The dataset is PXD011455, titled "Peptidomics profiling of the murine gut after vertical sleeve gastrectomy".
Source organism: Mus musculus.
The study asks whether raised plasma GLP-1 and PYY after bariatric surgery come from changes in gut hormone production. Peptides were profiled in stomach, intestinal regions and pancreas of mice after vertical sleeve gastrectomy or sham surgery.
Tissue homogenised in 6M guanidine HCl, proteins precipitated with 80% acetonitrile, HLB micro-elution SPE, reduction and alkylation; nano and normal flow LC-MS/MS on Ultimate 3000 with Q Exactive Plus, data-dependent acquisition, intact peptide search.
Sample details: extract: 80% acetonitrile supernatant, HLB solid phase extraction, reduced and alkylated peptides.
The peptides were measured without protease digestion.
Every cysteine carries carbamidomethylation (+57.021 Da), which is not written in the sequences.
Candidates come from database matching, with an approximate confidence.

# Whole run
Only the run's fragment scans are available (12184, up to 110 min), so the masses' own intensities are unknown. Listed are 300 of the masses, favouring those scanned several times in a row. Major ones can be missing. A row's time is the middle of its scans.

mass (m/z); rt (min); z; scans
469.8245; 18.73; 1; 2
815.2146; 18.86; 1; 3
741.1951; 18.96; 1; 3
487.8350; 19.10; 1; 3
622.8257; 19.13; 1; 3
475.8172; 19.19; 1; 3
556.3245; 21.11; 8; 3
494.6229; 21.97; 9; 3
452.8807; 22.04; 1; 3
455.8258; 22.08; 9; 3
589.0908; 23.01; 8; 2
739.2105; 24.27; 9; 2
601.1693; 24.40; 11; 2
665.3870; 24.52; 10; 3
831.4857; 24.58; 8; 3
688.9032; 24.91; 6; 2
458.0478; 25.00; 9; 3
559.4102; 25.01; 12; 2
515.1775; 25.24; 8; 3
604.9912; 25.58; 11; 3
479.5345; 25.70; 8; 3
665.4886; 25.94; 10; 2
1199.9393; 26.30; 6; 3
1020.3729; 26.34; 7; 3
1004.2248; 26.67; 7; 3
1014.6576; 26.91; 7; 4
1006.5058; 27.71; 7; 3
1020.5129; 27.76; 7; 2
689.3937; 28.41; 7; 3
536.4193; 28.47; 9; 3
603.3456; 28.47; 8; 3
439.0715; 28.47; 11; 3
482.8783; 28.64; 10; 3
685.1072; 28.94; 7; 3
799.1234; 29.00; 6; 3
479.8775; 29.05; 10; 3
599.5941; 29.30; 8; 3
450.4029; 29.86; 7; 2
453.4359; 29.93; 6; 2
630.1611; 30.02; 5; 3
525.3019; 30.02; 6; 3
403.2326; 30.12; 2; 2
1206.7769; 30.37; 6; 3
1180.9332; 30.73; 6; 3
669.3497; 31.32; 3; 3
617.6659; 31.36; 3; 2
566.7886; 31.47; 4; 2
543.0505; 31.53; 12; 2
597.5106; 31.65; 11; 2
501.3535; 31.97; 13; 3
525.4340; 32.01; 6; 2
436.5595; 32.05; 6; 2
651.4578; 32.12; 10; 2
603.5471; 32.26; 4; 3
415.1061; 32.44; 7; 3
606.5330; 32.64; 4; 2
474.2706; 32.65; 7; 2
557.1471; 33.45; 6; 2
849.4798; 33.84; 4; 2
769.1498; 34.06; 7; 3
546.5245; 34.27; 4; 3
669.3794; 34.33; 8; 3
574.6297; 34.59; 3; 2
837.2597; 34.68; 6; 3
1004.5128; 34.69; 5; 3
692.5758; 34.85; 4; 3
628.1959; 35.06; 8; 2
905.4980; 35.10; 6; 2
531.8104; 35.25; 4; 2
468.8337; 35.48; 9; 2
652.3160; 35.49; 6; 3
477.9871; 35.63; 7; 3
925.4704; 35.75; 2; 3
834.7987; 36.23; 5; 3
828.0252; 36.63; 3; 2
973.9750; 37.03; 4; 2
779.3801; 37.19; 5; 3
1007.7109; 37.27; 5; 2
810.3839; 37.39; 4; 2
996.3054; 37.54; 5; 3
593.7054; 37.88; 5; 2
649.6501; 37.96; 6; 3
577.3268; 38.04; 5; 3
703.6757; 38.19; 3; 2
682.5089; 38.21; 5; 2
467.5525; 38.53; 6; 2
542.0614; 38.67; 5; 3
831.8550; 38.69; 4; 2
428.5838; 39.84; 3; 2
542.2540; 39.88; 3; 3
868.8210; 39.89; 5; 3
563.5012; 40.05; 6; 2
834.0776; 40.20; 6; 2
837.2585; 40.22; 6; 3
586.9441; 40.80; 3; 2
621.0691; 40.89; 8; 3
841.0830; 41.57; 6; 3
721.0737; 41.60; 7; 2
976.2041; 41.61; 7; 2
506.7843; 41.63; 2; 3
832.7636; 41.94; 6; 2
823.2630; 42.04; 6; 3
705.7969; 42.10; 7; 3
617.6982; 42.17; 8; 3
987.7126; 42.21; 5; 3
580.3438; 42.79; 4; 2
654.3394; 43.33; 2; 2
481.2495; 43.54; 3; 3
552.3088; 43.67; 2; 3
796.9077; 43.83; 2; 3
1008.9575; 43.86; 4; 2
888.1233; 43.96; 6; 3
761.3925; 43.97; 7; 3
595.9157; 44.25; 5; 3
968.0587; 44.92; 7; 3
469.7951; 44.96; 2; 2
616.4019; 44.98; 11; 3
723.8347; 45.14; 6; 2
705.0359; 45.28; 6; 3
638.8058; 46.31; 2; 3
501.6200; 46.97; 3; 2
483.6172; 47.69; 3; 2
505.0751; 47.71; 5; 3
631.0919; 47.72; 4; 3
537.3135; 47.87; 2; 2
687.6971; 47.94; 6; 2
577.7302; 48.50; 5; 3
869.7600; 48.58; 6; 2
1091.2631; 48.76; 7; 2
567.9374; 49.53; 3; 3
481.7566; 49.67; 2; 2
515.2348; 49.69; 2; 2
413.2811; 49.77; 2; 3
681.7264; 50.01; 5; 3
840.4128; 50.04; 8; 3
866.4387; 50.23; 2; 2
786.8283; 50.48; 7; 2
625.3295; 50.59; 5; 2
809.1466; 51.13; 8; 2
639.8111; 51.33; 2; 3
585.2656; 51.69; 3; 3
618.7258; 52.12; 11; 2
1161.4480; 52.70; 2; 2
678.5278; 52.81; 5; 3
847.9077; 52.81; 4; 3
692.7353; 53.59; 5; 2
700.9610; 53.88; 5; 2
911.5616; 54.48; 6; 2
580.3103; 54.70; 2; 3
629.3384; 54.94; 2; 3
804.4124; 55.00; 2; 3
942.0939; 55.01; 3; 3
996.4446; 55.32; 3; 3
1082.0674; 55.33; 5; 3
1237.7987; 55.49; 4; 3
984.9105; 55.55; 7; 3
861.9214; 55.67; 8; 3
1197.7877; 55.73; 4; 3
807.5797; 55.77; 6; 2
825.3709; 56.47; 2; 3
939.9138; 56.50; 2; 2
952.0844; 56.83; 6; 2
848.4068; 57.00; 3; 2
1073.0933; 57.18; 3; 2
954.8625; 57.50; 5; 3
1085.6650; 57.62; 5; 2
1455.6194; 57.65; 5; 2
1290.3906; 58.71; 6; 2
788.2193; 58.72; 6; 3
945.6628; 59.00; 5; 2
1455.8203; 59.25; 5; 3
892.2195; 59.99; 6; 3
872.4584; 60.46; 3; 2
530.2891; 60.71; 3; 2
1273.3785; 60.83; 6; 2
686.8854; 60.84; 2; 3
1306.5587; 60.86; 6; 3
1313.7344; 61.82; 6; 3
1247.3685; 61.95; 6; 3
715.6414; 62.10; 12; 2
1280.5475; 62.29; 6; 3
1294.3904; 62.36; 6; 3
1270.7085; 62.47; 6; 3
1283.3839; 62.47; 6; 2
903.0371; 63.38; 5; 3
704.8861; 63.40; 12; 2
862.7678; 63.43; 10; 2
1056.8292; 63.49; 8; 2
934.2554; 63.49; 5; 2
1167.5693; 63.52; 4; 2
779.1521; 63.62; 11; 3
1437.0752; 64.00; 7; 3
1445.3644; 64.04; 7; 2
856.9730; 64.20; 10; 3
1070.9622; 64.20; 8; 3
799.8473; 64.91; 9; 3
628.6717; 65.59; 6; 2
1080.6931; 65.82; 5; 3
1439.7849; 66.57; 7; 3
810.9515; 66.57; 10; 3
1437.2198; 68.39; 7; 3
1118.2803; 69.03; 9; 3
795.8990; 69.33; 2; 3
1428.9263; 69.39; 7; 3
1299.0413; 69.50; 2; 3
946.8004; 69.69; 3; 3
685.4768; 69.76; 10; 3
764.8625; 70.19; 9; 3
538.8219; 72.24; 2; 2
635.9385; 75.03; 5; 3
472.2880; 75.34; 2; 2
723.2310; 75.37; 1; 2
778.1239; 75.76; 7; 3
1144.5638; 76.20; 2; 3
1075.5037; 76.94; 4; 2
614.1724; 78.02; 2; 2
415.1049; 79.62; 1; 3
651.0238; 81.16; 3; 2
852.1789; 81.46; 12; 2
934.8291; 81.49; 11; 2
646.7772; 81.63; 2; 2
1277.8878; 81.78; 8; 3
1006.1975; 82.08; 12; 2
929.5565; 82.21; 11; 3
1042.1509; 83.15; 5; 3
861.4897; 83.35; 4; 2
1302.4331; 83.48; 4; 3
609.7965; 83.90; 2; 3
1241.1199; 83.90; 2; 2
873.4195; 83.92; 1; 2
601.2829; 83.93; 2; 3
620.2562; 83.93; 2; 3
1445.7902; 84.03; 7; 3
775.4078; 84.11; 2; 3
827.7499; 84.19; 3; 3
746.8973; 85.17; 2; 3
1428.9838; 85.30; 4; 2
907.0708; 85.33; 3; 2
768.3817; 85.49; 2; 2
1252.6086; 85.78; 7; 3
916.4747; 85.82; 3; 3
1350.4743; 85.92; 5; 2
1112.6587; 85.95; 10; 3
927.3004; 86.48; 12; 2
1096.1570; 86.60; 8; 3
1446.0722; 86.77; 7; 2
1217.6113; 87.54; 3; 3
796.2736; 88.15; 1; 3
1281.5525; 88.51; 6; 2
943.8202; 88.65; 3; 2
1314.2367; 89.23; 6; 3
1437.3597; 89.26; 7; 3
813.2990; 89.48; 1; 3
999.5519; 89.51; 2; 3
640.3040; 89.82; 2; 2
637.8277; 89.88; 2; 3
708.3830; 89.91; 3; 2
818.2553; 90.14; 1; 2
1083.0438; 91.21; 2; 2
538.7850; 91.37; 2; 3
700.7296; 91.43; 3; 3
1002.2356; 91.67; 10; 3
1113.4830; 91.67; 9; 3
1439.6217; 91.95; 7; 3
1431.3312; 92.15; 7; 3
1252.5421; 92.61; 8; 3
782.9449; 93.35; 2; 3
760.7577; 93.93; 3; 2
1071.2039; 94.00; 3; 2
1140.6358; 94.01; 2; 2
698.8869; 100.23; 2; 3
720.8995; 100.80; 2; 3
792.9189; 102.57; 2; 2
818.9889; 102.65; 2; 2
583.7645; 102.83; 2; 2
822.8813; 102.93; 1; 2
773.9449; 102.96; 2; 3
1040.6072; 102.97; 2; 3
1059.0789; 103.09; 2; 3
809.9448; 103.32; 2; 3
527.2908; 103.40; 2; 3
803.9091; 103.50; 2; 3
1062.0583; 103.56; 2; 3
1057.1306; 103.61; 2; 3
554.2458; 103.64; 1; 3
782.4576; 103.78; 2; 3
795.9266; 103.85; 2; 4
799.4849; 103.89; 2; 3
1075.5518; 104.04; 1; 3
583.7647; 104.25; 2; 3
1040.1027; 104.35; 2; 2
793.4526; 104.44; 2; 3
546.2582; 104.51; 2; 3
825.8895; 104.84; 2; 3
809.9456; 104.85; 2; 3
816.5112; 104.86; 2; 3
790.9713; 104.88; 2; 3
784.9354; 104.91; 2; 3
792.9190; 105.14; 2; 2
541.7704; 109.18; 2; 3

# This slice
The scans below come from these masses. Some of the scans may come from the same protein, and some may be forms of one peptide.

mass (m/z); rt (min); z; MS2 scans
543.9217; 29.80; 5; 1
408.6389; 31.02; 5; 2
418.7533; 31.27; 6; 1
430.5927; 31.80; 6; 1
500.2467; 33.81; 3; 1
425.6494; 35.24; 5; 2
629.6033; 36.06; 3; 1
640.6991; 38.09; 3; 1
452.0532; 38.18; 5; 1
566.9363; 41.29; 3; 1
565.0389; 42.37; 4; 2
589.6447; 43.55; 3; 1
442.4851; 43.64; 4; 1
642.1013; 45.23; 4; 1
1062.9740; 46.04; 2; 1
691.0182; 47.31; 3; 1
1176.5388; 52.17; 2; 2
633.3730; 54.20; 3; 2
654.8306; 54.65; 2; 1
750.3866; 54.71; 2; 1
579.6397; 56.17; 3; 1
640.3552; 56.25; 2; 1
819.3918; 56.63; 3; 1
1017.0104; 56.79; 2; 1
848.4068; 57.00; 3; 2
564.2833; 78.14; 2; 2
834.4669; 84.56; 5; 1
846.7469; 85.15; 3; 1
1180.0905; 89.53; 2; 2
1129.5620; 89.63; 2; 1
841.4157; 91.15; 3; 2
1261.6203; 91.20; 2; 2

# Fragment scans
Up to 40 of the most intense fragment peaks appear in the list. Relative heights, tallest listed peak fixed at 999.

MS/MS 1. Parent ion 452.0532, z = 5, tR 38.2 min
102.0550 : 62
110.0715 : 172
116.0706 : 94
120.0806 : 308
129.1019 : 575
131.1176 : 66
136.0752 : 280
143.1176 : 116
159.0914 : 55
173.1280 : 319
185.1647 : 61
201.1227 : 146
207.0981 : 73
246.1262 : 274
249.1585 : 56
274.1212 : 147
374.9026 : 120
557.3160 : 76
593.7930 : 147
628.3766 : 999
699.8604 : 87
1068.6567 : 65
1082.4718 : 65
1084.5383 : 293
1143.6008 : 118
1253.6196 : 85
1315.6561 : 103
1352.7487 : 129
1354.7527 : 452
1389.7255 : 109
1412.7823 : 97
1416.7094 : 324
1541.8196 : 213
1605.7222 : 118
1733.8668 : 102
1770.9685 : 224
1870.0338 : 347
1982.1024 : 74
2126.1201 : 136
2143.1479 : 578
Likeliest peptide: ICIVTKEGIREETVPLRKD (confidence 90%)
Protein: Proteasome subunit beta type-1 (Psmb1, O09061)
Peak identities: 102.06 imm E, 246.13 a2, 274.12 b2, 557.32 y14+++, 628.38 y5, 1412.78 y12, 1541.82 y13, 1770.97 y15, 1870.03 y16, 2126.12 y18-NH3, 2143.15 y18

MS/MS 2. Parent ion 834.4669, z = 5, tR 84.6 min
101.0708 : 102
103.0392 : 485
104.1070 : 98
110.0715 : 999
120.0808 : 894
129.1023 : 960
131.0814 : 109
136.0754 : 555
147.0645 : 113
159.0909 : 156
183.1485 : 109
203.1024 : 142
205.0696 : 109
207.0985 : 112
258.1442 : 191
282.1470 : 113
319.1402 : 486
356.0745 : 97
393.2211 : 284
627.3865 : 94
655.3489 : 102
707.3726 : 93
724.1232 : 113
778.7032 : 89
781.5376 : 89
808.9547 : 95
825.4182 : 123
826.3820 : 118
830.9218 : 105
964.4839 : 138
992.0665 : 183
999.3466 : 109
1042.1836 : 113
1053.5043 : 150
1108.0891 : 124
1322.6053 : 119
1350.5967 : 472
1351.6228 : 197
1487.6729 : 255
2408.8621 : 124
Likeliest peptide: unknown

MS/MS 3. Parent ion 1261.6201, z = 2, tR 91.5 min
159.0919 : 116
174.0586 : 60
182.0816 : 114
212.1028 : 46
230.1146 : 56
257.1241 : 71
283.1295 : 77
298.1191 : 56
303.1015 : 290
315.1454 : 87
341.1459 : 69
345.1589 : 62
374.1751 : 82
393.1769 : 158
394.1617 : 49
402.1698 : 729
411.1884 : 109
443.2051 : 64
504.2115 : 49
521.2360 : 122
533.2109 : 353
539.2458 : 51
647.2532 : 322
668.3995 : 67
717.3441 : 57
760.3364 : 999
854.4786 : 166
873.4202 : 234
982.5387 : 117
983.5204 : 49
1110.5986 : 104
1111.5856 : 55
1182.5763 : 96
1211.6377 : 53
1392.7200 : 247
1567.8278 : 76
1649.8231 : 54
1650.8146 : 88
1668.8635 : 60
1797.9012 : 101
Likeliest peptide: [Acetyl]-MEVMNLIEQPIKVTEWQQTY (confidence 99%)
Protein: Junction plakoglobin (Jup, Q02257)
Peak identities: 159.09 imm W, 174.06 b1, 182.08 y1, 212.10 int. QT-H2O, 230.11 int. QT, 257.12 int. QQ, 283.13 y2, 303.10 b2, 315.15 int. WQ, 345.16 int. VMN, 374.18 a3, 393.18 y3-H2O, 394.16 y3-NH3, 402.17 b3, 411.19 y3, 443.21 int. WQQ, 521.24 y4-H2O, 533.21 b4, 539.25 y4, 647.25 b5, 668.40 int. PIKVTE, 760.34 b6, 873.42 b7, 1182.58 y9, 1392.72 y11, 1567.83 b13, 1649.82 y13, 1650.81 y13 isotope, 1668.86 b14, 1797.90 b15

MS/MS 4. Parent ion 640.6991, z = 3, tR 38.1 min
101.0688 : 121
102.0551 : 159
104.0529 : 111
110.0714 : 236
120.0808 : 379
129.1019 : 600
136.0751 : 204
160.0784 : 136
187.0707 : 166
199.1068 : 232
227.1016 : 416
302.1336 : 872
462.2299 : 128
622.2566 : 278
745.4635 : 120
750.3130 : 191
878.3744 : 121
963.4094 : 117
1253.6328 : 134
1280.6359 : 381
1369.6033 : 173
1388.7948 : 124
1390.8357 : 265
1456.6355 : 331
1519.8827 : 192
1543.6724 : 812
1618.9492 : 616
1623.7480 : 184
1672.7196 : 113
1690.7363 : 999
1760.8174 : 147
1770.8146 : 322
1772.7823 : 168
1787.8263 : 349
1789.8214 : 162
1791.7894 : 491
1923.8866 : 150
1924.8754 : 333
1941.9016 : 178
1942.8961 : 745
Likeliest peptide: ALVHKDTVVKSVIVEPEG (confidence 60%) or other (confidence 40%)
Protein: Pregnancy zone protein (Pzp, Q61838), if the peptide is right
Peak identities: 102.06 imm E, 110.07 imm H, 187.07 y2-H2O, 302.13 y3, 745.46 b14++, 1390.84 b13, 1618.95 b15

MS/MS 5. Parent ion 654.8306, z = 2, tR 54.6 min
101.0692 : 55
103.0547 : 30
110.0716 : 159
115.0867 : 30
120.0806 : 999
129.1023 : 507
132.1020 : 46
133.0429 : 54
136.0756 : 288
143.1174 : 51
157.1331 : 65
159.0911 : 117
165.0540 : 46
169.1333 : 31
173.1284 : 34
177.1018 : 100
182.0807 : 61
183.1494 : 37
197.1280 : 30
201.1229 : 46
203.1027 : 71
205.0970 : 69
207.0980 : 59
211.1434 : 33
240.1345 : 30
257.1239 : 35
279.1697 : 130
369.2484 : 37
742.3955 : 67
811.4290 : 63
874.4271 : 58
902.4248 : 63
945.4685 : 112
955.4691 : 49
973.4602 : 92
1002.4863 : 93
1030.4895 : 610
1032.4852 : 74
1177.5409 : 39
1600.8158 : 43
Likeliest peptide: ALWRGSACAGFL (confidence 90%)
Protein: ADP-dependent glucokinase (Adpgk, Q8VDL4)
Peak identities: 120.08 imm F, 132.10 y1, 133.04 imm C(cam), 157.13 a2, 159.09 imm W, 177.10 int. GF-CO, 205.10 int. GF, 279.17 y2, 742.40 b7, 874.43 a8, 902.42 b8, 945.47 a9, 955.47 b9-H2O, 973.46 b9, 1002.49 a10, 1030.49 b10, 1177.54 b11

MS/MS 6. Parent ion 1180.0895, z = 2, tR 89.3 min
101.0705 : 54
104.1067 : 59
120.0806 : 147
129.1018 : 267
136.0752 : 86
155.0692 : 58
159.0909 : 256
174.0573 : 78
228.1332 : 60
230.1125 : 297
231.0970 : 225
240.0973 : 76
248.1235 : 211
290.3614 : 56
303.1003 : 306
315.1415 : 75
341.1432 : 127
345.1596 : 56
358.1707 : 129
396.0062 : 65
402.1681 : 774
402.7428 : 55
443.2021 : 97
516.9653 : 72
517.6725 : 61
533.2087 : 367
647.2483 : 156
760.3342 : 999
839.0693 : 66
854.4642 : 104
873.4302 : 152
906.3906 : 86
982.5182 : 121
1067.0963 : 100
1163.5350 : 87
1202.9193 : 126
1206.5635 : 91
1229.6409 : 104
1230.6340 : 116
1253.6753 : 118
Compared with scan 3, this peptide measures about 163.06 Da lighter. The peaks in common include scan 3's b1, b2, b3, b4, b5 and b6. Shifted by that mass: that scan's y3 to 248.12 (y2 here), y11 to 1229.64 (y10 here).
Likeliest peptide: [Acetyl]-MEVMNLIEQPIKVTEWQQT (confidence 99%)
Protein: Junction plakoglobin (Jup, Q02257)
Peak identities: 101.07 imm Q, 159.09 imm W, 174.06 b1, 228.13 int. NL, 230.11 y2-H2O, 231.10 y2-NH3, 248.12 y2, 303.10 b2, 315.14 int. WQ, 345.16 int. VMN, 358.17 y3-H2O, 402.17 b3, 443.20 int. WQQ, 533.21 b4, 647.25 b5, 760.33 b6, 1229.64 y10, 1230.63 y10 isotope

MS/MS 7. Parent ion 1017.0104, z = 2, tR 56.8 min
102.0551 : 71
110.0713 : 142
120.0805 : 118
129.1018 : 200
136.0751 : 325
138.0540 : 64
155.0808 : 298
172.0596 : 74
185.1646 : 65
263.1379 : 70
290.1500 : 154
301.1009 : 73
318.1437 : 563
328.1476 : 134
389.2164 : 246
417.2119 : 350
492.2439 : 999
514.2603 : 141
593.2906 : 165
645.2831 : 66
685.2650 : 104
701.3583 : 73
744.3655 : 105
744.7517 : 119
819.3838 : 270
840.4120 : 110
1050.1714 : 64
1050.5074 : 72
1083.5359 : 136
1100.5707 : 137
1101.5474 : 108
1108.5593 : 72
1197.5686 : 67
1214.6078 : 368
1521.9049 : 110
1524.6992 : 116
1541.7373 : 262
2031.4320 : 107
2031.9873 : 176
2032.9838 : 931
Likeliest peptide: [Acetyl]-SKQQPTQFINPETPGYVG (confidence 90%)
Protein: Septin-2 (Septin2, P42208)
Peak identities: 102.06 a1, 120.08 imm F, 136.08 imm Y, 155.08 int. PG, 263.14 int. YV, 318.14 int. PGY, 328.15 int. PET, 389.22 int. QFI, 417.21 int. PGYV, 492.24 y5, 514.26 b4, 593.29 y6, 645.28 int. PETPGY, 701.36 int. PTQFIN, 819.38 y8, 840.41 b7, 1083.54 b9-NH3, 1100.57 b9, 1197.57 b10-NH3, 1214.61 b10, 1541.74 b13, 2032.98 precursor

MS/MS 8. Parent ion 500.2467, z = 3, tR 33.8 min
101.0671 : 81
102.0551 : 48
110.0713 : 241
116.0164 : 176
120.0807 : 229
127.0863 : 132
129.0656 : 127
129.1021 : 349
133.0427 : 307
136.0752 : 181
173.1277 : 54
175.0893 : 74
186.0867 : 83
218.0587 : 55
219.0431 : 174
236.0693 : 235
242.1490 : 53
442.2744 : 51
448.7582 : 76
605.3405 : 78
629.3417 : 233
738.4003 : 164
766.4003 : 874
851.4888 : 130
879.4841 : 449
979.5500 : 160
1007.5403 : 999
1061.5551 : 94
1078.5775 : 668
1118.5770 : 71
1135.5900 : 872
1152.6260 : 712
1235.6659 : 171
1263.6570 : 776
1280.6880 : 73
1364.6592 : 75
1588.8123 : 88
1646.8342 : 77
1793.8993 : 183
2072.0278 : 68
Likeliest peptide: MREIVHIQAGQCG (confidence 50%) or MREIVHLQAGQCG (confidence 50%)
The sequence fits with Ile and with Leu.
Protein: Tubulin beta-4B chain (Tubb4b, P68372) (or a close relative)
Peak identities under the best match: 102.06 imm E, 110.07 imm H, 129.07 int. AG, 133.04 imm C(cam), 186.09 int. GQ, 218.06 y2-H2O, 236.07 y2, 242.15 int. IQ, 629.34 b5, 738.40 a6, 766.40 b6, 851.49 a7, 879.48 b7, 979.55 a8, 1007.54 b8, 1061.56 b9-NH3, 1078.58 b9, 1118.58 b10-NH3, 1135.59 b10, 1235.67 a11, 1263.66 b11

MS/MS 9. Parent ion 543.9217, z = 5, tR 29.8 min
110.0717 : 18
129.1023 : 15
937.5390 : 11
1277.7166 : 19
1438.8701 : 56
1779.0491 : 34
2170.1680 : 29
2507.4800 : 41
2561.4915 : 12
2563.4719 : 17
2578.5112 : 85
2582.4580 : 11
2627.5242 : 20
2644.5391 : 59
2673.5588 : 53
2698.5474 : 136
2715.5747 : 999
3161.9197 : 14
Likeliest peptide: HAKRVTIMPKDIQLARRIRGERA (confidence 60%) or other (confidence 40%)
Protein: Histone H3.3 (H3-3a, P84244) (or a close relative), if the peptide is right
Peak identities: 110.07 imm H, 937.54 b8, 1277.72 b11, 1438.87 y12, 1779.05 y15, 2507.48 y21, 2561.49 y22-NH3, 2578.51 y22, 2715.57 precursor

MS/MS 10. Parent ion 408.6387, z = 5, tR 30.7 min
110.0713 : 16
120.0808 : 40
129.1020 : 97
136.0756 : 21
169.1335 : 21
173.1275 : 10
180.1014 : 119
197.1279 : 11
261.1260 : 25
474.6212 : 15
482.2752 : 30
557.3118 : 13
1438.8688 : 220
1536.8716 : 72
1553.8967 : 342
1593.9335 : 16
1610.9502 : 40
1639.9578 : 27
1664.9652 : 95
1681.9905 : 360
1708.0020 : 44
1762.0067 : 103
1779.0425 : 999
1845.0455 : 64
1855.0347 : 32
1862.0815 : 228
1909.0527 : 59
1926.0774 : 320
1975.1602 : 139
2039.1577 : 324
Likeliest peptide: IM[Oxidation]PKDIQLARRIRGERA (confidence 90%)
Protein: Histone H3.3 (H3-3a, P84244) (or a close relative)
Peak identities: 197.13 b2-CH4SO, 261.13 b2, 1438.87 y12, 1536.87 y13-NH3, 1553.90 y13, 1664.97 b14, 1681.99 y14, 1762.01 y15-NH3, 1779.04 y15, 1862.08 y16-CH4SO, 1909.05 y16-NH3, 1926.08 y16, 2039.16 precursor

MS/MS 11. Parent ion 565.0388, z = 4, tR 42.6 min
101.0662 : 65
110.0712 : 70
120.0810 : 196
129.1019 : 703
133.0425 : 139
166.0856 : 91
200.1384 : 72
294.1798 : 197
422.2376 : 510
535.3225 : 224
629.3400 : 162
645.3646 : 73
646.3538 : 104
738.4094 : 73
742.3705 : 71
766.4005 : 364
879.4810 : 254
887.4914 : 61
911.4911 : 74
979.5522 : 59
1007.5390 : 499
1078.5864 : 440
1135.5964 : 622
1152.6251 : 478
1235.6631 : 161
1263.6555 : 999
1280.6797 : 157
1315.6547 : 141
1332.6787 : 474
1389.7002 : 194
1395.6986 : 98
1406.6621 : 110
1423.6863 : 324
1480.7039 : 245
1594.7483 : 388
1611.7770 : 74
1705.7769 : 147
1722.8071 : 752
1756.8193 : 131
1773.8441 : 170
Likeliest peptide: MREIVHIQAGQCGNQIGAKF (confidence 50%) or MREIVHLQAGQCGNQIGAKF (confidence 50%)
The sequence fits with Ile and with Leu.
Protein: Tubulin beta-4B chain (Tubb4b, P68372) (or a close relative)
Peak identities under the best match: 110.07 imm H, 120.08 imm F, 133.04 imm C(cam), 166.09 y1, 200.14 int. AK, 294.18 y2, 422.24 y4, 535.32 y5, 629.34 b5, 646.35 y6-NH3, 738.41 a6, 766.40 b6, 879.48 b7, 979.55 a8, 1007.54 b8, 1078.59 b9, 1135.60 b10, 1235.66 a11, 1263.66 b11, 1395.70 a12, 1406.66 b12-NH3, 1423.69 b12, 1480.70 b13, 1594.75 b14, 1705.78 b15-NH3, 1722.81 b15

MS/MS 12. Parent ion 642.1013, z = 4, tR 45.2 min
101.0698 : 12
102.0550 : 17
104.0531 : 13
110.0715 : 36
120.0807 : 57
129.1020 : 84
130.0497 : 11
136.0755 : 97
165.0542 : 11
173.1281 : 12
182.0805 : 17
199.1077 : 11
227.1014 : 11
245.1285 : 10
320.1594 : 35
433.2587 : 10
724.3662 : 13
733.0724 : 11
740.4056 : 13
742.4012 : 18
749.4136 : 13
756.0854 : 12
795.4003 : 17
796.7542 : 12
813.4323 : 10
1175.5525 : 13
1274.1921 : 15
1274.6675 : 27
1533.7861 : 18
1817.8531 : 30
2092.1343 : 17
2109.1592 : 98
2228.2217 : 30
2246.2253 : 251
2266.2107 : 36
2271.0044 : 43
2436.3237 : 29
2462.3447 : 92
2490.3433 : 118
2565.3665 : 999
Likeliest peptide: [Acetyl]-SGIALSRLAQERKAWRKDHPFG (confidence 45%) or other (confidence 55%)
Protein: SUMO-conjugating enzyme UBC9 (Ube2i, P63280), if the peptide is right
Peak identities: 101.07 imm Q, 102.06 a1, 110.07 imm H, 120.08 imm F, 130.05 b1, 320.16 y3, 749.41 b19+++, 756.09 y19+++, 2092.13 b18-NH3, 2109.16 b18, 2228.22 b19-H2O, 2246.23 b19, 2266.21 y19, 2436.32 y21, 2462.34 a21, 2490.34 b21, 2565.37 precursor

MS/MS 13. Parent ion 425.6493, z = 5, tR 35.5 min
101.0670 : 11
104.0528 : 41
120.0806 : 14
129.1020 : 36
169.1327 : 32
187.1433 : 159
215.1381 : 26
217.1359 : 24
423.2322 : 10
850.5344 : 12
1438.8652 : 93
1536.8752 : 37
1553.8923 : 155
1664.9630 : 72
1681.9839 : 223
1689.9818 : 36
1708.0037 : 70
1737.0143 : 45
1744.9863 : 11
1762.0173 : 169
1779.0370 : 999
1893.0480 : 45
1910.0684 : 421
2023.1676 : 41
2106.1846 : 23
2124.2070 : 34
Against scan 10, this peptide measures about 85.05 Da heavier. The peaks in common include scan 10's y12, y13, y14 and y15.
Likeliest peptide: TIMPKDIQLARRIRGERA (confidence 90%)
Protein: Histone H3.3 (H3-3a, P84244) (or a close relative)
Peak identities: 104.05 imm M, 187.14 a2, 215.14 b2, 1438.87 y12, 1553.89 y13, 1664.96 y14-NH3, 1681.98 y14, 1762.02 y15-NH3, 1779.04 y15, 1893.05 y16-NH3, 1910.07 y16, 2023.17 y17, 2124.21 precursor

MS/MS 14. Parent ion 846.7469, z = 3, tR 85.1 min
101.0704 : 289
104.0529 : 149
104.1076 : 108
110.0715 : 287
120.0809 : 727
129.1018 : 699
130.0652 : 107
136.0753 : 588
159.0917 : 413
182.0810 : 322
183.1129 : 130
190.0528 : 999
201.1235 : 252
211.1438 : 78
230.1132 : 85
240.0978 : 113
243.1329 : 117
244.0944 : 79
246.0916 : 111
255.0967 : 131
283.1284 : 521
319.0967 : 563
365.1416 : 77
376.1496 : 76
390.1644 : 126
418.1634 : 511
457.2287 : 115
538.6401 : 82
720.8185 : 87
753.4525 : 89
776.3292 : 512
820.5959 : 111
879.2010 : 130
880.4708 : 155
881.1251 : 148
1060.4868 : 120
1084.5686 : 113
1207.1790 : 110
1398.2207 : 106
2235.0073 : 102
Relative to scan 3, the neutral mass is about 15.99 Da heavier. Shared peaks include scan 3's y1 and y2. Moved by the same mass: scan 3's b1 to 190.05, b2 to 319.10, b3 to 418.16, b6 to 776.33.
Likeliest peptide: [Acetyl]-M[Oxidation]EVMNLIEQPIKVTEWQQTY (confidence 90%)
Protein: Junction plakoglobin (Jup, Q02257)
Peak identities: 101.07 imm Q, 104.05 imm M, 136.08 imm Y, 159.09 imm W, 182.08 y1, 183.11 int. VT-H2O, 190.05 b1, 201.12 int. VT, 211.14 int. PI, 230.11 int. QT, 243.13 int. IE, 246.09 int. MN, 255.10 b2-CH4SO, 283.13 y2, 319.10 b2, 390.16 a3, 418.16 b3, 776.33 b6

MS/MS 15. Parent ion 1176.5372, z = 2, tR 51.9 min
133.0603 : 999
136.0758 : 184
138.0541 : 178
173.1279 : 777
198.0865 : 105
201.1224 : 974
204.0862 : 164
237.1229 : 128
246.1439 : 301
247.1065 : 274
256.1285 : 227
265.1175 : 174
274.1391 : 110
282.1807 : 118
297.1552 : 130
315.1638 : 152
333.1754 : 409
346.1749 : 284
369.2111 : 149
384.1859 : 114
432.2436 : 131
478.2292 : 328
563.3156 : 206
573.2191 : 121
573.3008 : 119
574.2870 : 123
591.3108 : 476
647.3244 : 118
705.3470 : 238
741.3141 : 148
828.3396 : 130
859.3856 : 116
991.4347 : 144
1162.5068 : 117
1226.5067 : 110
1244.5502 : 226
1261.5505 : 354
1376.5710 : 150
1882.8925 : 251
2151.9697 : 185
Likeliest peptide: YTVNINGNDGNVDGSGQQSVSIN (confidence 99%)
Protein: Gastrokine-1 (Gkn1, Q9CR36)
Peak identities: 133.06 y1, 136.08 imm Y, 173.13 int. TV-CO, 201.12 int. TV, 237.12 a2, 246.14 y2, 247.11 b2-H2O, 256.13 int. SVS-H2O, 265.12 b2, 274.14 int. SVS, 315.16 y3-H2O, 333.18 y3, 346.17 b3-H2O, 432.24 y4, 478.23 b4, 563.32 a5, 573.30 b5-H2O, 574.29 b5-NH3, 591.31 b5, 705.35 b6, 859.39 b8-NH3, 991.43 b9, 1162.51 b11, 1244.55 b12-NH3

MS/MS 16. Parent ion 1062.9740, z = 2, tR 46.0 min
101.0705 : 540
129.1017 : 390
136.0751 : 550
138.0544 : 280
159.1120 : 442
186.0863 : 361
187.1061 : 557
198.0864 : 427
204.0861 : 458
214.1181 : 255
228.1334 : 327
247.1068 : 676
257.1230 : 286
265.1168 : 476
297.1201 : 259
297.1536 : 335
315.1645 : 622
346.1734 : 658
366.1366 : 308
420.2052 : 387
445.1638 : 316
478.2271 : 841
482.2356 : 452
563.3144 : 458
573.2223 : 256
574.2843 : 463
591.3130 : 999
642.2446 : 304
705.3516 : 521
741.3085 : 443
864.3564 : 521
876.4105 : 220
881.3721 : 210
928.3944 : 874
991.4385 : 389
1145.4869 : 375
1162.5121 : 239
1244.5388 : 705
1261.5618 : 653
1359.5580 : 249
Compared with scan 15, this peptide measures about 227.13 Da lighter. Recurring here: that scan's b2, b4, b5, b6, b9 and b11.
Likeliest peptide: YTVNINGNDGNVDGSGQQSVS (confidence 90%)
Protein: Gastrokine-1 (Gkn1, Q9CR36)
Peak identities: 101.07 imm Q, 136.08 imm Y, 186.09 int. GQ, 187.11 y2-H2O, 214.12 int. VN, 228.13 int. NI, 247.11 b2-H2O, 257.12 int. QQ, 265.12 b2, 297.15 int. TVN-H2O, 315.16 int. TVN, 346.17 b3-H2O, 420.21 y4, 478.23 b4, 563.31 a5, 574.28 b5-NH3, 591.31 b5, 705.35 b6, 864.36 y9, 876.41 b8, 991.44 b9, 1145.49 b11-NH3, 1162.51 b11, 1244.54 b12-NH3, 1261.56 b12, 1359.56 b13-NH3

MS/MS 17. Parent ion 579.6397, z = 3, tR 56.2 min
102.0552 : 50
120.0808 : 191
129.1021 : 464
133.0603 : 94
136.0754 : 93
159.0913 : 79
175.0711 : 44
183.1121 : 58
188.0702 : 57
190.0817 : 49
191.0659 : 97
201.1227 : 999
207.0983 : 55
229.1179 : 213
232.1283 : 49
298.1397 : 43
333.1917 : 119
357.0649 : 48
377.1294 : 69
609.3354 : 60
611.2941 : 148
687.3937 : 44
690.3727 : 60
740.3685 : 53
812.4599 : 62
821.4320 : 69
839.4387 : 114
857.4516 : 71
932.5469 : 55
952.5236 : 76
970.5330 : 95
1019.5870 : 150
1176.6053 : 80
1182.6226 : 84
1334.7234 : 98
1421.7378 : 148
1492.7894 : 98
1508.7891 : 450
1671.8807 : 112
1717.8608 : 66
Likeliest peptide: DLSSSDLSTASKIVKW (confidence 90%)
Protein: Pregnancy zone protein (Pzp, Q61838)
Peak identities: 159.09 imm W, 175.07 int. SS, 201.12 a2, 229.12 b2, 298.14 b3-H2O, 333.19 y2, 377.13 int. SSSD, 932.55 y8, 1019.59 y9, 1334.72 y12, 1421.74 y13, 1508.79 y14

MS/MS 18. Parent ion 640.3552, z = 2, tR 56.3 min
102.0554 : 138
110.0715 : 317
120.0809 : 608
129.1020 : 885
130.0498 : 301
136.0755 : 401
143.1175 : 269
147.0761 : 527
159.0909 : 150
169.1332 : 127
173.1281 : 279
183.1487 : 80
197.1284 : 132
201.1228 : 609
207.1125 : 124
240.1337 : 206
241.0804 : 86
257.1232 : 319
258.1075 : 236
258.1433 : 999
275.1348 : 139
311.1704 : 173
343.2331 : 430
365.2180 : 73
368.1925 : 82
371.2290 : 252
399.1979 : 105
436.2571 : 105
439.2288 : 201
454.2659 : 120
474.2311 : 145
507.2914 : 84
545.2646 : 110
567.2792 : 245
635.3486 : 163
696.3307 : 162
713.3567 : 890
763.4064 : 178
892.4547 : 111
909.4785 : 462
Likeliest peptide: SLGIPVPAAAGAQQ (confidence 99%)
Protein: Casein kinase II subunit alpha (Csnk2a1, Q60737)
Peak identities: 130.05 y1-NH3, 147.08 y1, 169.13 int. PV-CO, 173.13 a2, 197.13 int. PV, 201.12 b2, 240.13 b3-H2O, 257.12 y2-H2O, 258.11 y2-NH3, 258.14 b3, 275.13 y2, 311.17 int. PAAA, 343.23 a4, 365.22 int. PVPA, 368.19 int. PAAAG, 371.23 b4, 436.26 int. PVPAA, 439.23 int. PAAAGA, 474.23 y5, 507.29 int. PVPAAA, 545.26 y6, 696.33 y8-NH3, 713.36 y8, 892.45 y10-NH3, 909.48 y10

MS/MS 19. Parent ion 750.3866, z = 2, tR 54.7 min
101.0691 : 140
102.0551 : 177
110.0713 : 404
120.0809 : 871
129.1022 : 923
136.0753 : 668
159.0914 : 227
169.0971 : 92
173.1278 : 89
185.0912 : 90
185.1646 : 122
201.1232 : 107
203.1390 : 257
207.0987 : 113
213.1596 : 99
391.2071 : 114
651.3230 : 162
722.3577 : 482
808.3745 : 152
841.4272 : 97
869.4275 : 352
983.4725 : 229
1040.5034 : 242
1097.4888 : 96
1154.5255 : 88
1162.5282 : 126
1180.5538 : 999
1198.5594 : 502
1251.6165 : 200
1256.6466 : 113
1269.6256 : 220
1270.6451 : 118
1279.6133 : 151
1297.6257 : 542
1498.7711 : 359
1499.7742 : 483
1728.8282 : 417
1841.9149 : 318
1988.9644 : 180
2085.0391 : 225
Likeliest peptide: RFSPYAFNGGTVLA (confidence 99%)
Protein: Proteasome subunit beta type-1 (Psmb1, O09061)
Peak identities: 120.08 imm F, 136.08 imm Y, 173.13 int. TV-CO, 185.09 int. SP, 185.16 int. VL-CO, 201.12 int. TV, 203.14 y2, 213.16 int. VL, 391.21 b3, 651.32 b5, 722.36 b6, 841.43 a7, 869.43 b7, 983.47 b8, 1040.50 b9, 1180.55 b11-H2O, 1198.56 b11, 1269.63 a12, 1279.61 b12-H2O, 1297.63 b12

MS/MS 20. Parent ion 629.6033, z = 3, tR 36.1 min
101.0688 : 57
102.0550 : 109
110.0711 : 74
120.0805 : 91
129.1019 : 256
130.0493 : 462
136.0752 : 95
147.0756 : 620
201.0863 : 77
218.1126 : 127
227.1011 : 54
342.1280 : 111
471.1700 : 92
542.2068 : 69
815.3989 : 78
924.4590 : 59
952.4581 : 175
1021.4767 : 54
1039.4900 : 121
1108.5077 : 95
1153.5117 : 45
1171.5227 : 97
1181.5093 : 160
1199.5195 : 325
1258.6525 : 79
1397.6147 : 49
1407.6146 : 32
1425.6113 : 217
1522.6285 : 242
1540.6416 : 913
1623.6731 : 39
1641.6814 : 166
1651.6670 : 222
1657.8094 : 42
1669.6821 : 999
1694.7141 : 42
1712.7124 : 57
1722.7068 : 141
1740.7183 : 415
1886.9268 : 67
Likeliest peptide: EERLTWHSCPEDEAQ (confidence 99%)
Protein: Chromobox protein homolog 3 (Cbx3, P23198)
Peak identities: 101.07 imm Q, 102.06 a1, 110.07 imm H, 130.05 y1-NH3, 147.08 y1, 201.09 y2-NH3, 218.11 y2, 227.10 int. PE, 342.13 int. PED, 471.17 int. PEDE, 542.21 int. PEDEA, 815.40 b6, 924.46 a7, 952.46 b7, 1021.48 b8-H2O, 1039.49 b8, 1171.52 a9, 1181.51 b9-H2O, 1199.52 b9, 1397.61 a11, 1407.61 b11-H2O, 1425.61 b11, 1522.63 b12-H2O, 1540.64 b12, 1641.68 a13, 1651.67 b13-H2O, 1669.68 b13, 1722.71 b14-H2O, 1740.72 b14

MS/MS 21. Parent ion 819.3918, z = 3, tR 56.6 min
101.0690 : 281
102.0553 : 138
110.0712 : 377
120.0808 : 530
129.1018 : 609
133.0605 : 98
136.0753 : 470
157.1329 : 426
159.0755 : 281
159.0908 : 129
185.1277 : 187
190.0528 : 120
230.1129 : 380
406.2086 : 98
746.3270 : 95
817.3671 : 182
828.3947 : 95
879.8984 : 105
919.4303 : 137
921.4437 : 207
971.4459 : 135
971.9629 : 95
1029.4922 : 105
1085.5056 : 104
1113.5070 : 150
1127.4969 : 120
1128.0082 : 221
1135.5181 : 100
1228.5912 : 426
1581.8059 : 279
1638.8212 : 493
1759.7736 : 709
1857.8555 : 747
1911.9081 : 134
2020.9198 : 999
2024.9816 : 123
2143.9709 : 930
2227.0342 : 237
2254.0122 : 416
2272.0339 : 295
Likeliest peptide: AIQSDTSGDYRTVLLKICGEDD (confidence 60%) or other (confidence 40%)
Protein: Annexin A3 (Anxa3, O35639), if the peptide is right
Peak identities: 101.07 imm Q, 102.06 imm E, 136.08 imm Y, 157.13 a2, 185.13 b2, 1128.01 y20-NH3++, 2143.97 y19, 2254.01 y20-H2O, 2272.03 y20

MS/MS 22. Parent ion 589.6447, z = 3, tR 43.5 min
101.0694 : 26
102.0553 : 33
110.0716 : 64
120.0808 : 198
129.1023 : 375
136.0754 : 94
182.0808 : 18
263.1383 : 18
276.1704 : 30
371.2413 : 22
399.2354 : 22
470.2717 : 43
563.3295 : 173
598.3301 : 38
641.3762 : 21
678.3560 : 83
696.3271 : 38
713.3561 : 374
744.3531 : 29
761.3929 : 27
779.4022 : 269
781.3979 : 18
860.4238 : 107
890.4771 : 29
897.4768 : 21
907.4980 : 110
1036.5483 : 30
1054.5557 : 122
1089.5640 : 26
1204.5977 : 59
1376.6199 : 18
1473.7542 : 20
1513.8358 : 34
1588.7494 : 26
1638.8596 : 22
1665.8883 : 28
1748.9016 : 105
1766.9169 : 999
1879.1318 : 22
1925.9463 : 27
Likeliest peptide: REIAQDFKTDLRFQ (confidence 99%)
Protein: Histone H3.3 (H3-3a, P84244) (or a close relative)
Peak identities: 101.07 imm Q, 102.06 imm E, 120.08 imm F, 276.17 int. FK, 371.24 a3, 399.24 b3, 470.27 b4, 563.33 y4, 598.33 b5, 678.36 y5, 696.33 b6-NH3, 713.36 b6, 761.39 y6-H2O, 779.40 y6, 860.42 b7, 890.48 y7-NH3, 907.50 y7, 1036.55 y8-H2O, 1089.56 b9, 1204.60 b10, 1766.92 precursor

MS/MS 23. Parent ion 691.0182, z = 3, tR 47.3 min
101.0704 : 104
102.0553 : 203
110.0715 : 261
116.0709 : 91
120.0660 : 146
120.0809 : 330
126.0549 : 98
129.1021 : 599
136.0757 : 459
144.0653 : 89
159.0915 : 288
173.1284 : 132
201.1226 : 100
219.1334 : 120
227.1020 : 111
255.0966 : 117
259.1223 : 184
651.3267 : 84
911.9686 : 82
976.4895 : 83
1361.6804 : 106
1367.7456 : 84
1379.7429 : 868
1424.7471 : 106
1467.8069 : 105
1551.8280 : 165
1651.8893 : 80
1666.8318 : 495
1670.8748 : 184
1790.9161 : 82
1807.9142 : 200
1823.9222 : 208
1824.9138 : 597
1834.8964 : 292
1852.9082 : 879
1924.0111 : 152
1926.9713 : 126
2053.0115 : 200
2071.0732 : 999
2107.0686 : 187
Likeliest peptide: [Acetyl]-TEQMTLRGTLKGHNGWVT (confidence 90%)
Protein: Small ribosomal subunit protein RACK1 (Rack1, P68040)
Peak identities: 101.07 imm Q, 102.06 y1-H2O, 110.07 imm H, 116.07 a1, 120.07 y1, 144.07 b1, 159.09 imm W, 201.12 y2-H2O, 219.13 y2, 255.10 b2-H2O, 976.49 b17++, 1666.83 b15, 1670.87 y15, 1824.91 a16, 1834.90 b16-H2O, 1852.91 b16

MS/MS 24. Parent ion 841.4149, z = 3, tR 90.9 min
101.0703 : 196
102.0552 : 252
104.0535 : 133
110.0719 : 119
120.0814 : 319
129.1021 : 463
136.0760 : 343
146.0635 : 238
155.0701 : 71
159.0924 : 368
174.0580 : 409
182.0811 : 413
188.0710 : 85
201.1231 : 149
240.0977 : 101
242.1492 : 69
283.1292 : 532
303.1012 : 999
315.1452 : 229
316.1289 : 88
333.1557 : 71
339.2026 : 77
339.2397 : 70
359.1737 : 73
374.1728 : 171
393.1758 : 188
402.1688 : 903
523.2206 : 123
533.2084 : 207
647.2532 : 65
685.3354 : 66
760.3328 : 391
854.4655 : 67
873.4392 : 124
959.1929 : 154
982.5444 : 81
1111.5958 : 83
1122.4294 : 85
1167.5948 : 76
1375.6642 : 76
The same neutral mass as scan 3, in a different charge state. The peaks in common include that scan's b1, b2, b3, b4, b5, b6, y1 and y2.
Likeliest peptide: [Acetyl]-MEVMNLIEQPIKVTEWQQTY (confidence 90%)
Protein: Junction plakoglobin (Jup, Q02257)
Peak identities: 101.07 imm Q, 102.06 imm E, 104.05 imm M, 136.08 imm Y, 146.06 a1, 159.09 imm W, 174.06 b1, 182.08 y1, 201.12 int. VT, 283.13 y2, 303.10 b2, 315.15 int. WQ, 316.13 int. EW, 339.20 int. QPI, 339.24 int. PIK, 359.17 int. MNL, 374.17 a3, 393.18 y3-H2O, 402.17 b3, 533.21 b4, 647.25 b5, 760.33 b6, 873.44 y14-NH3++

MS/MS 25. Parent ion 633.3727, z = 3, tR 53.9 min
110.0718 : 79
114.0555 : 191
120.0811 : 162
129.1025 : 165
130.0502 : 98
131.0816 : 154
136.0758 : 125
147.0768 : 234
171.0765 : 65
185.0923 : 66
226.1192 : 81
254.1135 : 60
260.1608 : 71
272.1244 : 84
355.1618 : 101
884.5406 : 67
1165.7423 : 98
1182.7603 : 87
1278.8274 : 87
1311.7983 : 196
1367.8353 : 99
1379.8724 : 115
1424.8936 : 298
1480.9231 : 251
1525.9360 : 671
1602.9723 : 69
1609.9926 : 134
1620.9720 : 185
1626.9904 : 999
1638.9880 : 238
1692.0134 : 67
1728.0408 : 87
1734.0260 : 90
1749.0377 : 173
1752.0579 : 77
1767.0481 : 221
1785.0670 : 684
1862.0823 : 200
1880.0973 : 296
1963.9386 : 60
Likeliest peptide: [Acetyl]-AGTTTIEAVKRKIQVLQ (confidence 99%)
Protein: Tropomyosin 3, related sequence 7 (Tpm3-rs7, D3Z2H9)
Peak identities: 114.06 b1, 130.05 y1-NH3, 147.08 y1, 171.08 b2, 254.11 b3-H2O, 260.16 y2, 272.12 b3, 355.16 b4-H2O, 1165.74 y10-NH3, 1182.76 y10, 1311.80 y11, 1424.89 y12, 1525.94 y13, 1626.99 y14, 1728.04 y15, 1734.03 b16-H2O, 1752.06 b16, 1767.05 y16-H2O, 1785.07 y16

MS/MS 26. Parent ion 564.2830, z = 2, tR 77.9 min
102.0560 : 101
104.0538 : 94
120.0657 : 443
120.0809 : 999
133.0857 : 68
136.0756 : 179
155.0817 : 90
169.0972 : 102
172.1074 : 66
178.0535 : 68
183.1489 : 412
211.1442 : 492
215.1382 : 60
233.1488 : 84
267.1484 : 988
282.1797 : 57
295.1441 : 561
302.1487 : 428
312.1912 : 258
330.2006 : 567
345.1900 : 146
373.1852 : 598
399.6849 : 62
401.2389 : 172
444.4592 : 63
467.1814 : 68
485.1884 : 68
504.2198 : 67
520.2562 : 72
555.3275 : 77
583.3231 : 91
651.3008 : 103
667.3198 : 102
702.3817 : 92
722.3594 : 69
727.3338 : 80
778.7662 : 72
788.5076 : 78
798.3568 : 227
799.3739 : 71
Likeliest peptide: FFMPGFAPLT (confidence 99%)
Protein: Tubulin beta-4B chain (Tubb4b, P68372) (or a close relative)
Peak identities: 102.06 y1-H2O, 104.05 imm M, 120.07 y1, 120.08 imm F, 155.08 int. PG, 169.10 int. AP, 183.15 int. PL-CO, 211.14 int. PL, 215.14 y2-H2O, 233.15 y2, 267.15 a2, 282.18 int. APL, 295.14 b2, 302.15 int. PGF, 312.19 y3-H2O, 330.20 y3, 373.19 int. PGFA, 401.24 y4, 583.32 int. PGFAPL, 702.38 y7, 727.33 b6, 798.36 b7

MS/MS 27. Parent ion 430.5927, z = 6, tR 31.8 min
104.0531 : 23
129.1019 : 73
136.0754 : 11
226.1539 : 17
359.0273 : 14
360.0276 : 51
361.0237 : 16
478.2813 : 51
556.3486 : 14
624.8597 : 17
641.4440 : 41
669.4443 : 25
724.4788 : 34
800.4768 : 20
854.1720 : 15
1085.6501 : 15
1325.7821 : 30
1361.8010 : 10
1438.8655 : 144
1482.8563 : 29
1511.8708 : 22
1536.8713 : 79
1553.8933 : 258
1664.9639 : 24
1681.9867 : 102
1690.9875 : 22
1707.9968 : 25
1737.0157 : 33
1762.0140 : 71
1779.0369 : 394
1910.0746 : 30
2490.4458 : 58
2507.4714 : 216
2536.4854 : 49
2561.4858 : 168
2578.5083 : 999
Against scan 13, this peptide measures about 454.30 Da heavier. Recurring here: scan 13's y12, y13, y14, y15 and y16. Shifted by that mass: that scan's b2 to 669.44 (b6 here).
Likeliest peptide: AKRVTIMPKDIQLARRIRGERA (confidence 90%)
Protein: Histone H3.3 (H3-3a, P84244) (or a close relative)
Peak identities: 104.05 imm M, 226.15 int. PK, 556.35 b5, 641.44 a6, 669.44 b6, 800.48 b7, 1325.78 y11, 1438.87 y12, 1536.87 y13-NH3, 1553.89 y13, 1664.96 y14-NH3, 1681.99 y14, 1762.01 y15-NH3, 1779.04 y15, 1910.07 y16, 2490.45 y21-NH3, 2507.47 y21, 2578.51 precursor

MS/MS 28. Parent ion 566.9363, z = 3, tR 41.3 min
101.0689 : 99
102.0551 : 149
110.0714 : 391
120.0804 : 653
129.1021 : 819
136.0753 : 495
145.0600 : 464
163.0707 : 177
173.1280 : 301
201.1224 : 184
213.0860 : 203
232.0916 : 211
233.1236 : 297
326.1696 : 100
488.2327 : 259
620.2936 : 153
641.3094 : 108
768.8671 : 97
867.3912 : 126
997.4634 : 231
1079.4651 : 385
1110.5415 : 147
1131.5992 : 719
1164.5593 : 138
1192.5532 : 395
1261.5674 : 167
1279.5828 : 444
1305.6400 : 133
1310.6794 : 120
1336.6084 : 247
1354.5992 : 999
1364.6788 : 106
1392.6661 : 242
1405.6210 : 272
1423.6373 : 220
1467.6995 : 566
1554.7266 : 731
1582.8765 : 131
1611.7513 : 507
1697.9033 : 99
Likeliest peptide: SGSLDELSERHPDLSG (confidence 99%)
Protein: Fibrinogen alpha chain (Fga, E9PV24)
Peak identities: 102.06 imm E, 110.07 imm H, 145.06 b2, 163.07 y2, 173.13 int. SL-CO, 201.12 int. SL, 213.09 int. PD, 232.09 b3, 326.17 int. PDL, 488.23 y5, 620.29 y11++, 768.87 b14++, 997.46 y9, 1110.54 y10, 1336.61 y12-H2O, 1405.62 b13-H2O, 1423.64 b13, 1467.70 y13, 1554.73 y14, 1611.75 y15

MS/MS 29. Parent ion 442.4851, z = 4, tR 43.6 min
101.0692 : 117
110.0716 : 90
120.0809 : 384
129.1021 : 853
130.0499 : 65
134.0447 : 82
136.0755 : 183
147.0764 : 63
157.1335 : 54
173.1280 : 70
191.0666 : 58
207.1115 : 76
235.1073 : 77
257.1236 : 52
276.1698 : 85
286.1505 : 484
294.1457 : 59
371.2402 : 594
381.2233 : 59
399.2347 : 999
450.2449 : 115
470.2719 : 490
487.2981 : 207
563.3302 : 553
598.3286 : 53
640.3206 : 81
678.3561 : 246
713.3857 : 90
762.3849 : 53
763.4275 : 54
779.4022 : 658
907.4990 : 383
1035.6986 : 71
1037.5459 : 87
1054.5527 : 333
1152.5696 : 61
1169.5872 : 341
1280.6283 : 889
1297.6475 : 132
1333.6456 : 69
Same neutral mass as scan 22, at another charge and at about the same time. Recurring here: that scan's b3, b4, b5, y4, y5, y6 and y7.
Likeliest peptide: REIAQDFKTDLRFQ (confidence 99%)
Protein: Histone H3.3 (H3-3a, P84244) (or a close relative)
Peak identities: 101.07 imm Q, 120.08 imm F, 130.05 y1-NH3, 147.08 y1, 276.17 int. FK, 286.15 b2, 294.15 y2, 371.24 a3, 381.22 b3-H2O, 399.23 b3, 450.24 y3, 470.27 b4, 563.33 y4, 598.33 b5, 640.32 y10-H2O++, 678.36 y5, 779.40 y6, 907.50 y7, 1037.55 y8-NH3, 1152.57 y9-NH3, 1169.59 y9, 1280.63 y10-NH3, 1297.65 y10

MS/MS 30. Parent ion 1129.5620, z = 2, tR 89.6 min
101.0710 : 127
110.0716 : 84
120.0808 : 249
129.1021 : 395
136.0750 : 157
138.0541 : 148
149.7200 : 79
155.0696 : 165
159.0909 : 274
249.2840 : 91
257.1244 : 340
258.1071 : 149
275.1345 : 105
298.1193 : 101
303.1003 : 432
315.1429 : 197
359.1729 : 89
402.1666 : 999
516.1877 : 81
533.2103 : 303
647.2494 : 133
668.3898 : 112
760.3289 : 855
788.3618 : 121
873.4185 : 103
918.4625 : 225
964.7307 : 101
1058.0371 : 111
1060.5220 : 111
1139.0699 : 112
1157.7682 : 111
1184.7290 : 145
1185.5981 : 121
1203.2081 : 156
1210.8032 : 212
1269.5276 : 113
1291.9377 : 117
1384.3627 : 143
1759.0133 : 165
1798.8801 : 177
Relative to scan 6, this peptide measures about 101.06 Da lighter. Shared peaks include scan 6's b2, b3, b4, b5 and b6.
Likeliest peptide: [Acetyl]-MEVMNLIEQPIKVTEWQQ (confidence 90%)
Protein: Junction plakoglobin (Jup, Q02257)
Peak identities: 101.07 imm Q, 159.09 imm W, 257.12 y2-H2O, 258.11 y2-NH3, 275.13 y2, 303.10 b2, 315.14 int. WQ, 359.17 int. MNL, 402.17 b3, 533.21 b4, 647.25 b5, 760.33 b6, 873.42 b7, 918.46 y7

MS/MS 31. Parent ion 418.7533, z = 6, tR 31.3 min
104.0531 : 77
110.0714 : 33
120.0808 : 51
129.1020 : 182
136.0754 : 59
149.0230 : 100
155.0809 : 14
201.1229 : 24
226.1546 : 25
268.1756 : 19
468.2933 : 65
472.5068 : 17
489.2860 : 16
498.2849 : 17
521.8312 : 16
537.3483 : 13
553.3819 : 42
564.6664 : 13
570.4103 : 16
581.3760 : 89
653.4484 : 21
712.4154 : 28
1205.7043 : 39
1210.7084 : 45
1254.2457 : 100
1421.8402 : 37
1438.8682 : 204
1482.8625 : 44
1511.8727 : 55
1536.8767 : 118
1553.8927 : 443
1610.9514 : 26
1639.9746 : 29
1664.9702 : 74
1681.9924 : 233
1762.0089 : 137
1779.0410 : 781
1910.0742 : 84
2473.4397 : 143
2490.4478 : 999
Against scan 27, the neutral mass is about 71.04 Da lighter. The peaks in common include that scan's y12, y13, y14, y15 and y16.
Likeliest peptide: KRVTIMPKDIQLARRIRGERA (confidence 90%)
Protein: Histone H3.3 (H3-3a, P84244) (or a close relative)
Peak identities: 104.05 imm M, 201.12 int. VT, 226.15 int. PK, 268.18 b2-NH3, 468.29 b4-NH3, 581.38 b5-NH3, 712.42 b12++, 1254.25 precursor++, 1421.84 y12-NH3, 1438.87 y12, 1536.88 y13-NH3, 1553.89 y13, 1664.97 y14-NH3, 1681.99 y14, 1762.01 y15-NH3, 1779.04 y15, 1910.07 y16

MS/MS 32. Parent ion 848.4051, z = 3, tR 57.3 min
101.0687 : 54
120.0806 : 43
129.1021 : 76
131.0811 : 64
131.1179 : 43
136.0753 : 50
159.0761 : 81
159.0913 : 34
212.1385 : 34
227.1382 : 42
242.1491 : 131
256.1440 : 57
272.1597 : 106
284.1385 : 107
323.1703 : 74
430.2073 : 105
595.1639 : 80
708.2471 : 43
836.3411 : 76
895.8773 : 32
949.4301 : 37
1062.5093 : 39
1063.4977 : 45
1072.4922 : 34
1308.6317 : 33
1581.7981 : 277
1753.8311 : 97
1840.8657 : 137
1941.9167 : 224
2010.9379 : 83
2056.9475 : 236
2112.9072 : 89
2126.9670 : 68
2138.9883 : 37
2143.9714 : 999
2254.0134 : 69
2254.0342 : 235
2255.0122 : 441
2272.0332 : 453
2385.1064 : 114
Likeliest peptide: SAIQSDTSGDYRTVLLKICGEDD (confidence 99%)
Protein: Annexin A3 (Anxa3, O35639)
Peak identities: 131.08 a2, 136.08 imm Y, 159.08 b2, 242.15 int. IQ, 272.16 b3, 595.16 y5, 708.25 y6, 836.34 y7, 949.43 y8, 1062.51 y9, 1072.49 y19++, 1581.80 y13, 1753.83 y15, 1840.87 y16, 1941.92 y17, 2056.95 y18, 2143.97 y19, 2254.03 y20-H2O, 2255.01 y20-NH3, 2272.03 y20, 2385.11 y21

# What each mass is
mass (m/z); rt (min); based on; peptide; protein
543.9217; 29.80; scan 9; HAKRVTIMPKDIQLARRIRGERA (uncertain); H3-3a (or a close relative), if the peptide is right
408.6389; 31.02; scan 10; IM[Oxidation]PKDIQLARRIRGERA; H3-3a (or a close relative)
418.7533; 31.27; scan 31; KRVTIMPKDIQLARRIRGERA; H3-3a (or a close relative)
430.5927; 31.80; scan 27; AKRVTIMPKDIQLARRIRGERA; H3-3a (or a close relative)
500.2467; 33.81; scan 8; MREIVHIQAGQCG (I or L uncertain); Tubb4b (or a close relative)
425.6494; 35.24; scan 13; TIMPKDIQLARRIRGERA; H3-3a (or a close relative)
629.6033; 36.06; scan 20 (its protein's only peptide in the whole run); EERLTWHSCPEDEAQ; Cbx3 (rests on one peptide)
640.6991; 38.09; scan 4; ALVHKDTVVKSVIVEPEG (uncertain); Pzp, if the peptide is right
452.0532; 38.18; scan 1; ICIVTKEGIREETVPLRKD; Psmb1
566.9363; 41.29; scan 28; SGSLDELSERHPDLSG; Fga
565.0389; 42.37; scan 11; MREIVHIQAGQCGNQIGAKF (I or L uncertain); Tubb4b (or a close relative)
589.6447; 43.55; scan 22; REIAQDFKTDLRFQ; H3-3a (or a close relative)
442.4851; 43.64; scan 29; REIAQDFKTDLRFQ; H3-3a (or a close relative)
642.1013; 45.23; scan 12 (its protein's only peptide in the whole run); [Acetyl]-SGIALSRLAQERKAWRKDHPFG (only a guess); Ube2i, if the peptide is right (rests on one peptide)
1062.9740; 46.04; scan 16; YTVNINGNDGNVDGSGQQSVS; Gkn1
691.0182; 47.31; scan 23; [Acetyl]-TEQMTLRGTLKGHNGWVT; Rack1
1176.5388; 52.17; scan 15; YTVNINGNDGNVDGSGQQSVSIN; Gkn1
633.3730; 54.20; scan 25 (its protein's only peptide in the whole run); [Acetyl]-AGTTTIEAVKRKIQVLQ; Tpm3-rs7 (rests on one peptide)
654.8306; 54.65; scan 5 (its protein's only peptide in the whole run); ALWRGSACAGFL; Adpgk (rests on one peptide)
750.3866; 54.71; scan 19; RFSPYAFNGGTVLA; Psmb1
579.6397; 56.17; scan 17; DLSSSDLSTASKIVKW; Pzp
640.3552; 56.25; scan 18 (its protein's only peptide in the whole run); SLGIPVPAAAGAQQ; Csnk2a1 (rests on one peptide)
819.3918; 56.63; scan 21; AIQSDTSGDYRTVLLKICGEDD (uncertain); Anxa3, if the peptide is right
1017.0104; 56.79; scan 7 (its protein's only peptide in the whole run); [Acetyl]-SKQQPTQFINPETPGYVG; Septin2 (rests on one peptide)
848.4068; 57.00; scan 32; SAIQSDTSGDYRTVLLKICGEDD; Anxa3
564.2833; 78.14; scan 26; FFMPGFAPLT; Tubb4b (or a close relative)
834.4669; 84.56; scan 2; unassigned; -
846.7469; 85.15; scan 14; [Acetyl]-M[Oxidation]EVMNLIEQPIKVTEWQQTY; Jup
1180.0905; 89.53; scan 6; [Acetyl]-MEVMNLIEQPIKVTEWQQT; Jup
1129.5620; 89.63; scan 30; [Acetyl]-MEVMNLIEQPIKVTEWQQ; Jup
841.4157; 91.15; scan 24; [Acetyl]-MEVMNLIEQPIKVTEWQQTY; Jup
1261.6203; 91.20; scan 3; [Acetyl]-MEVMNLIEQPIKVTEWQQTY; Jup

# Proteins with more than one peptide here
- Scans 1 and 19: 2 peptides of Proteasome subunit beta type-1 (Psmb1, O09061). These scans cover residues 28-41 and 222-240 of its 240 residues.
- Scans 3, 6, 14, 24 and 30: 3 peptides of Junction plakoglobin (Jup, Q02257). These scans cover residues 1-20 of its 745 residues.
- Scans 8, 11 and 26: 3 peptides of Tubulin beta-4B chain (Tubb4b, P68372). These scans cover residues 1-20 and 265-274 of its 445 residues. Each could also come from a close relative.
- Scans 10, 13, 22, 27, 29 and 31: 5 peptides of Histone H3.3 (H3-3a, P84244). These scans cover residues 73-86 and 115-136 of its 136 residues. Each could also come from a close relative. Scan 9 may belong here too.
- Scans 15 and 16: 2 peptides of Gastrokine-1 (Gkn1, Q9CR36). These scans cover residues 21-43 of its 184 residues.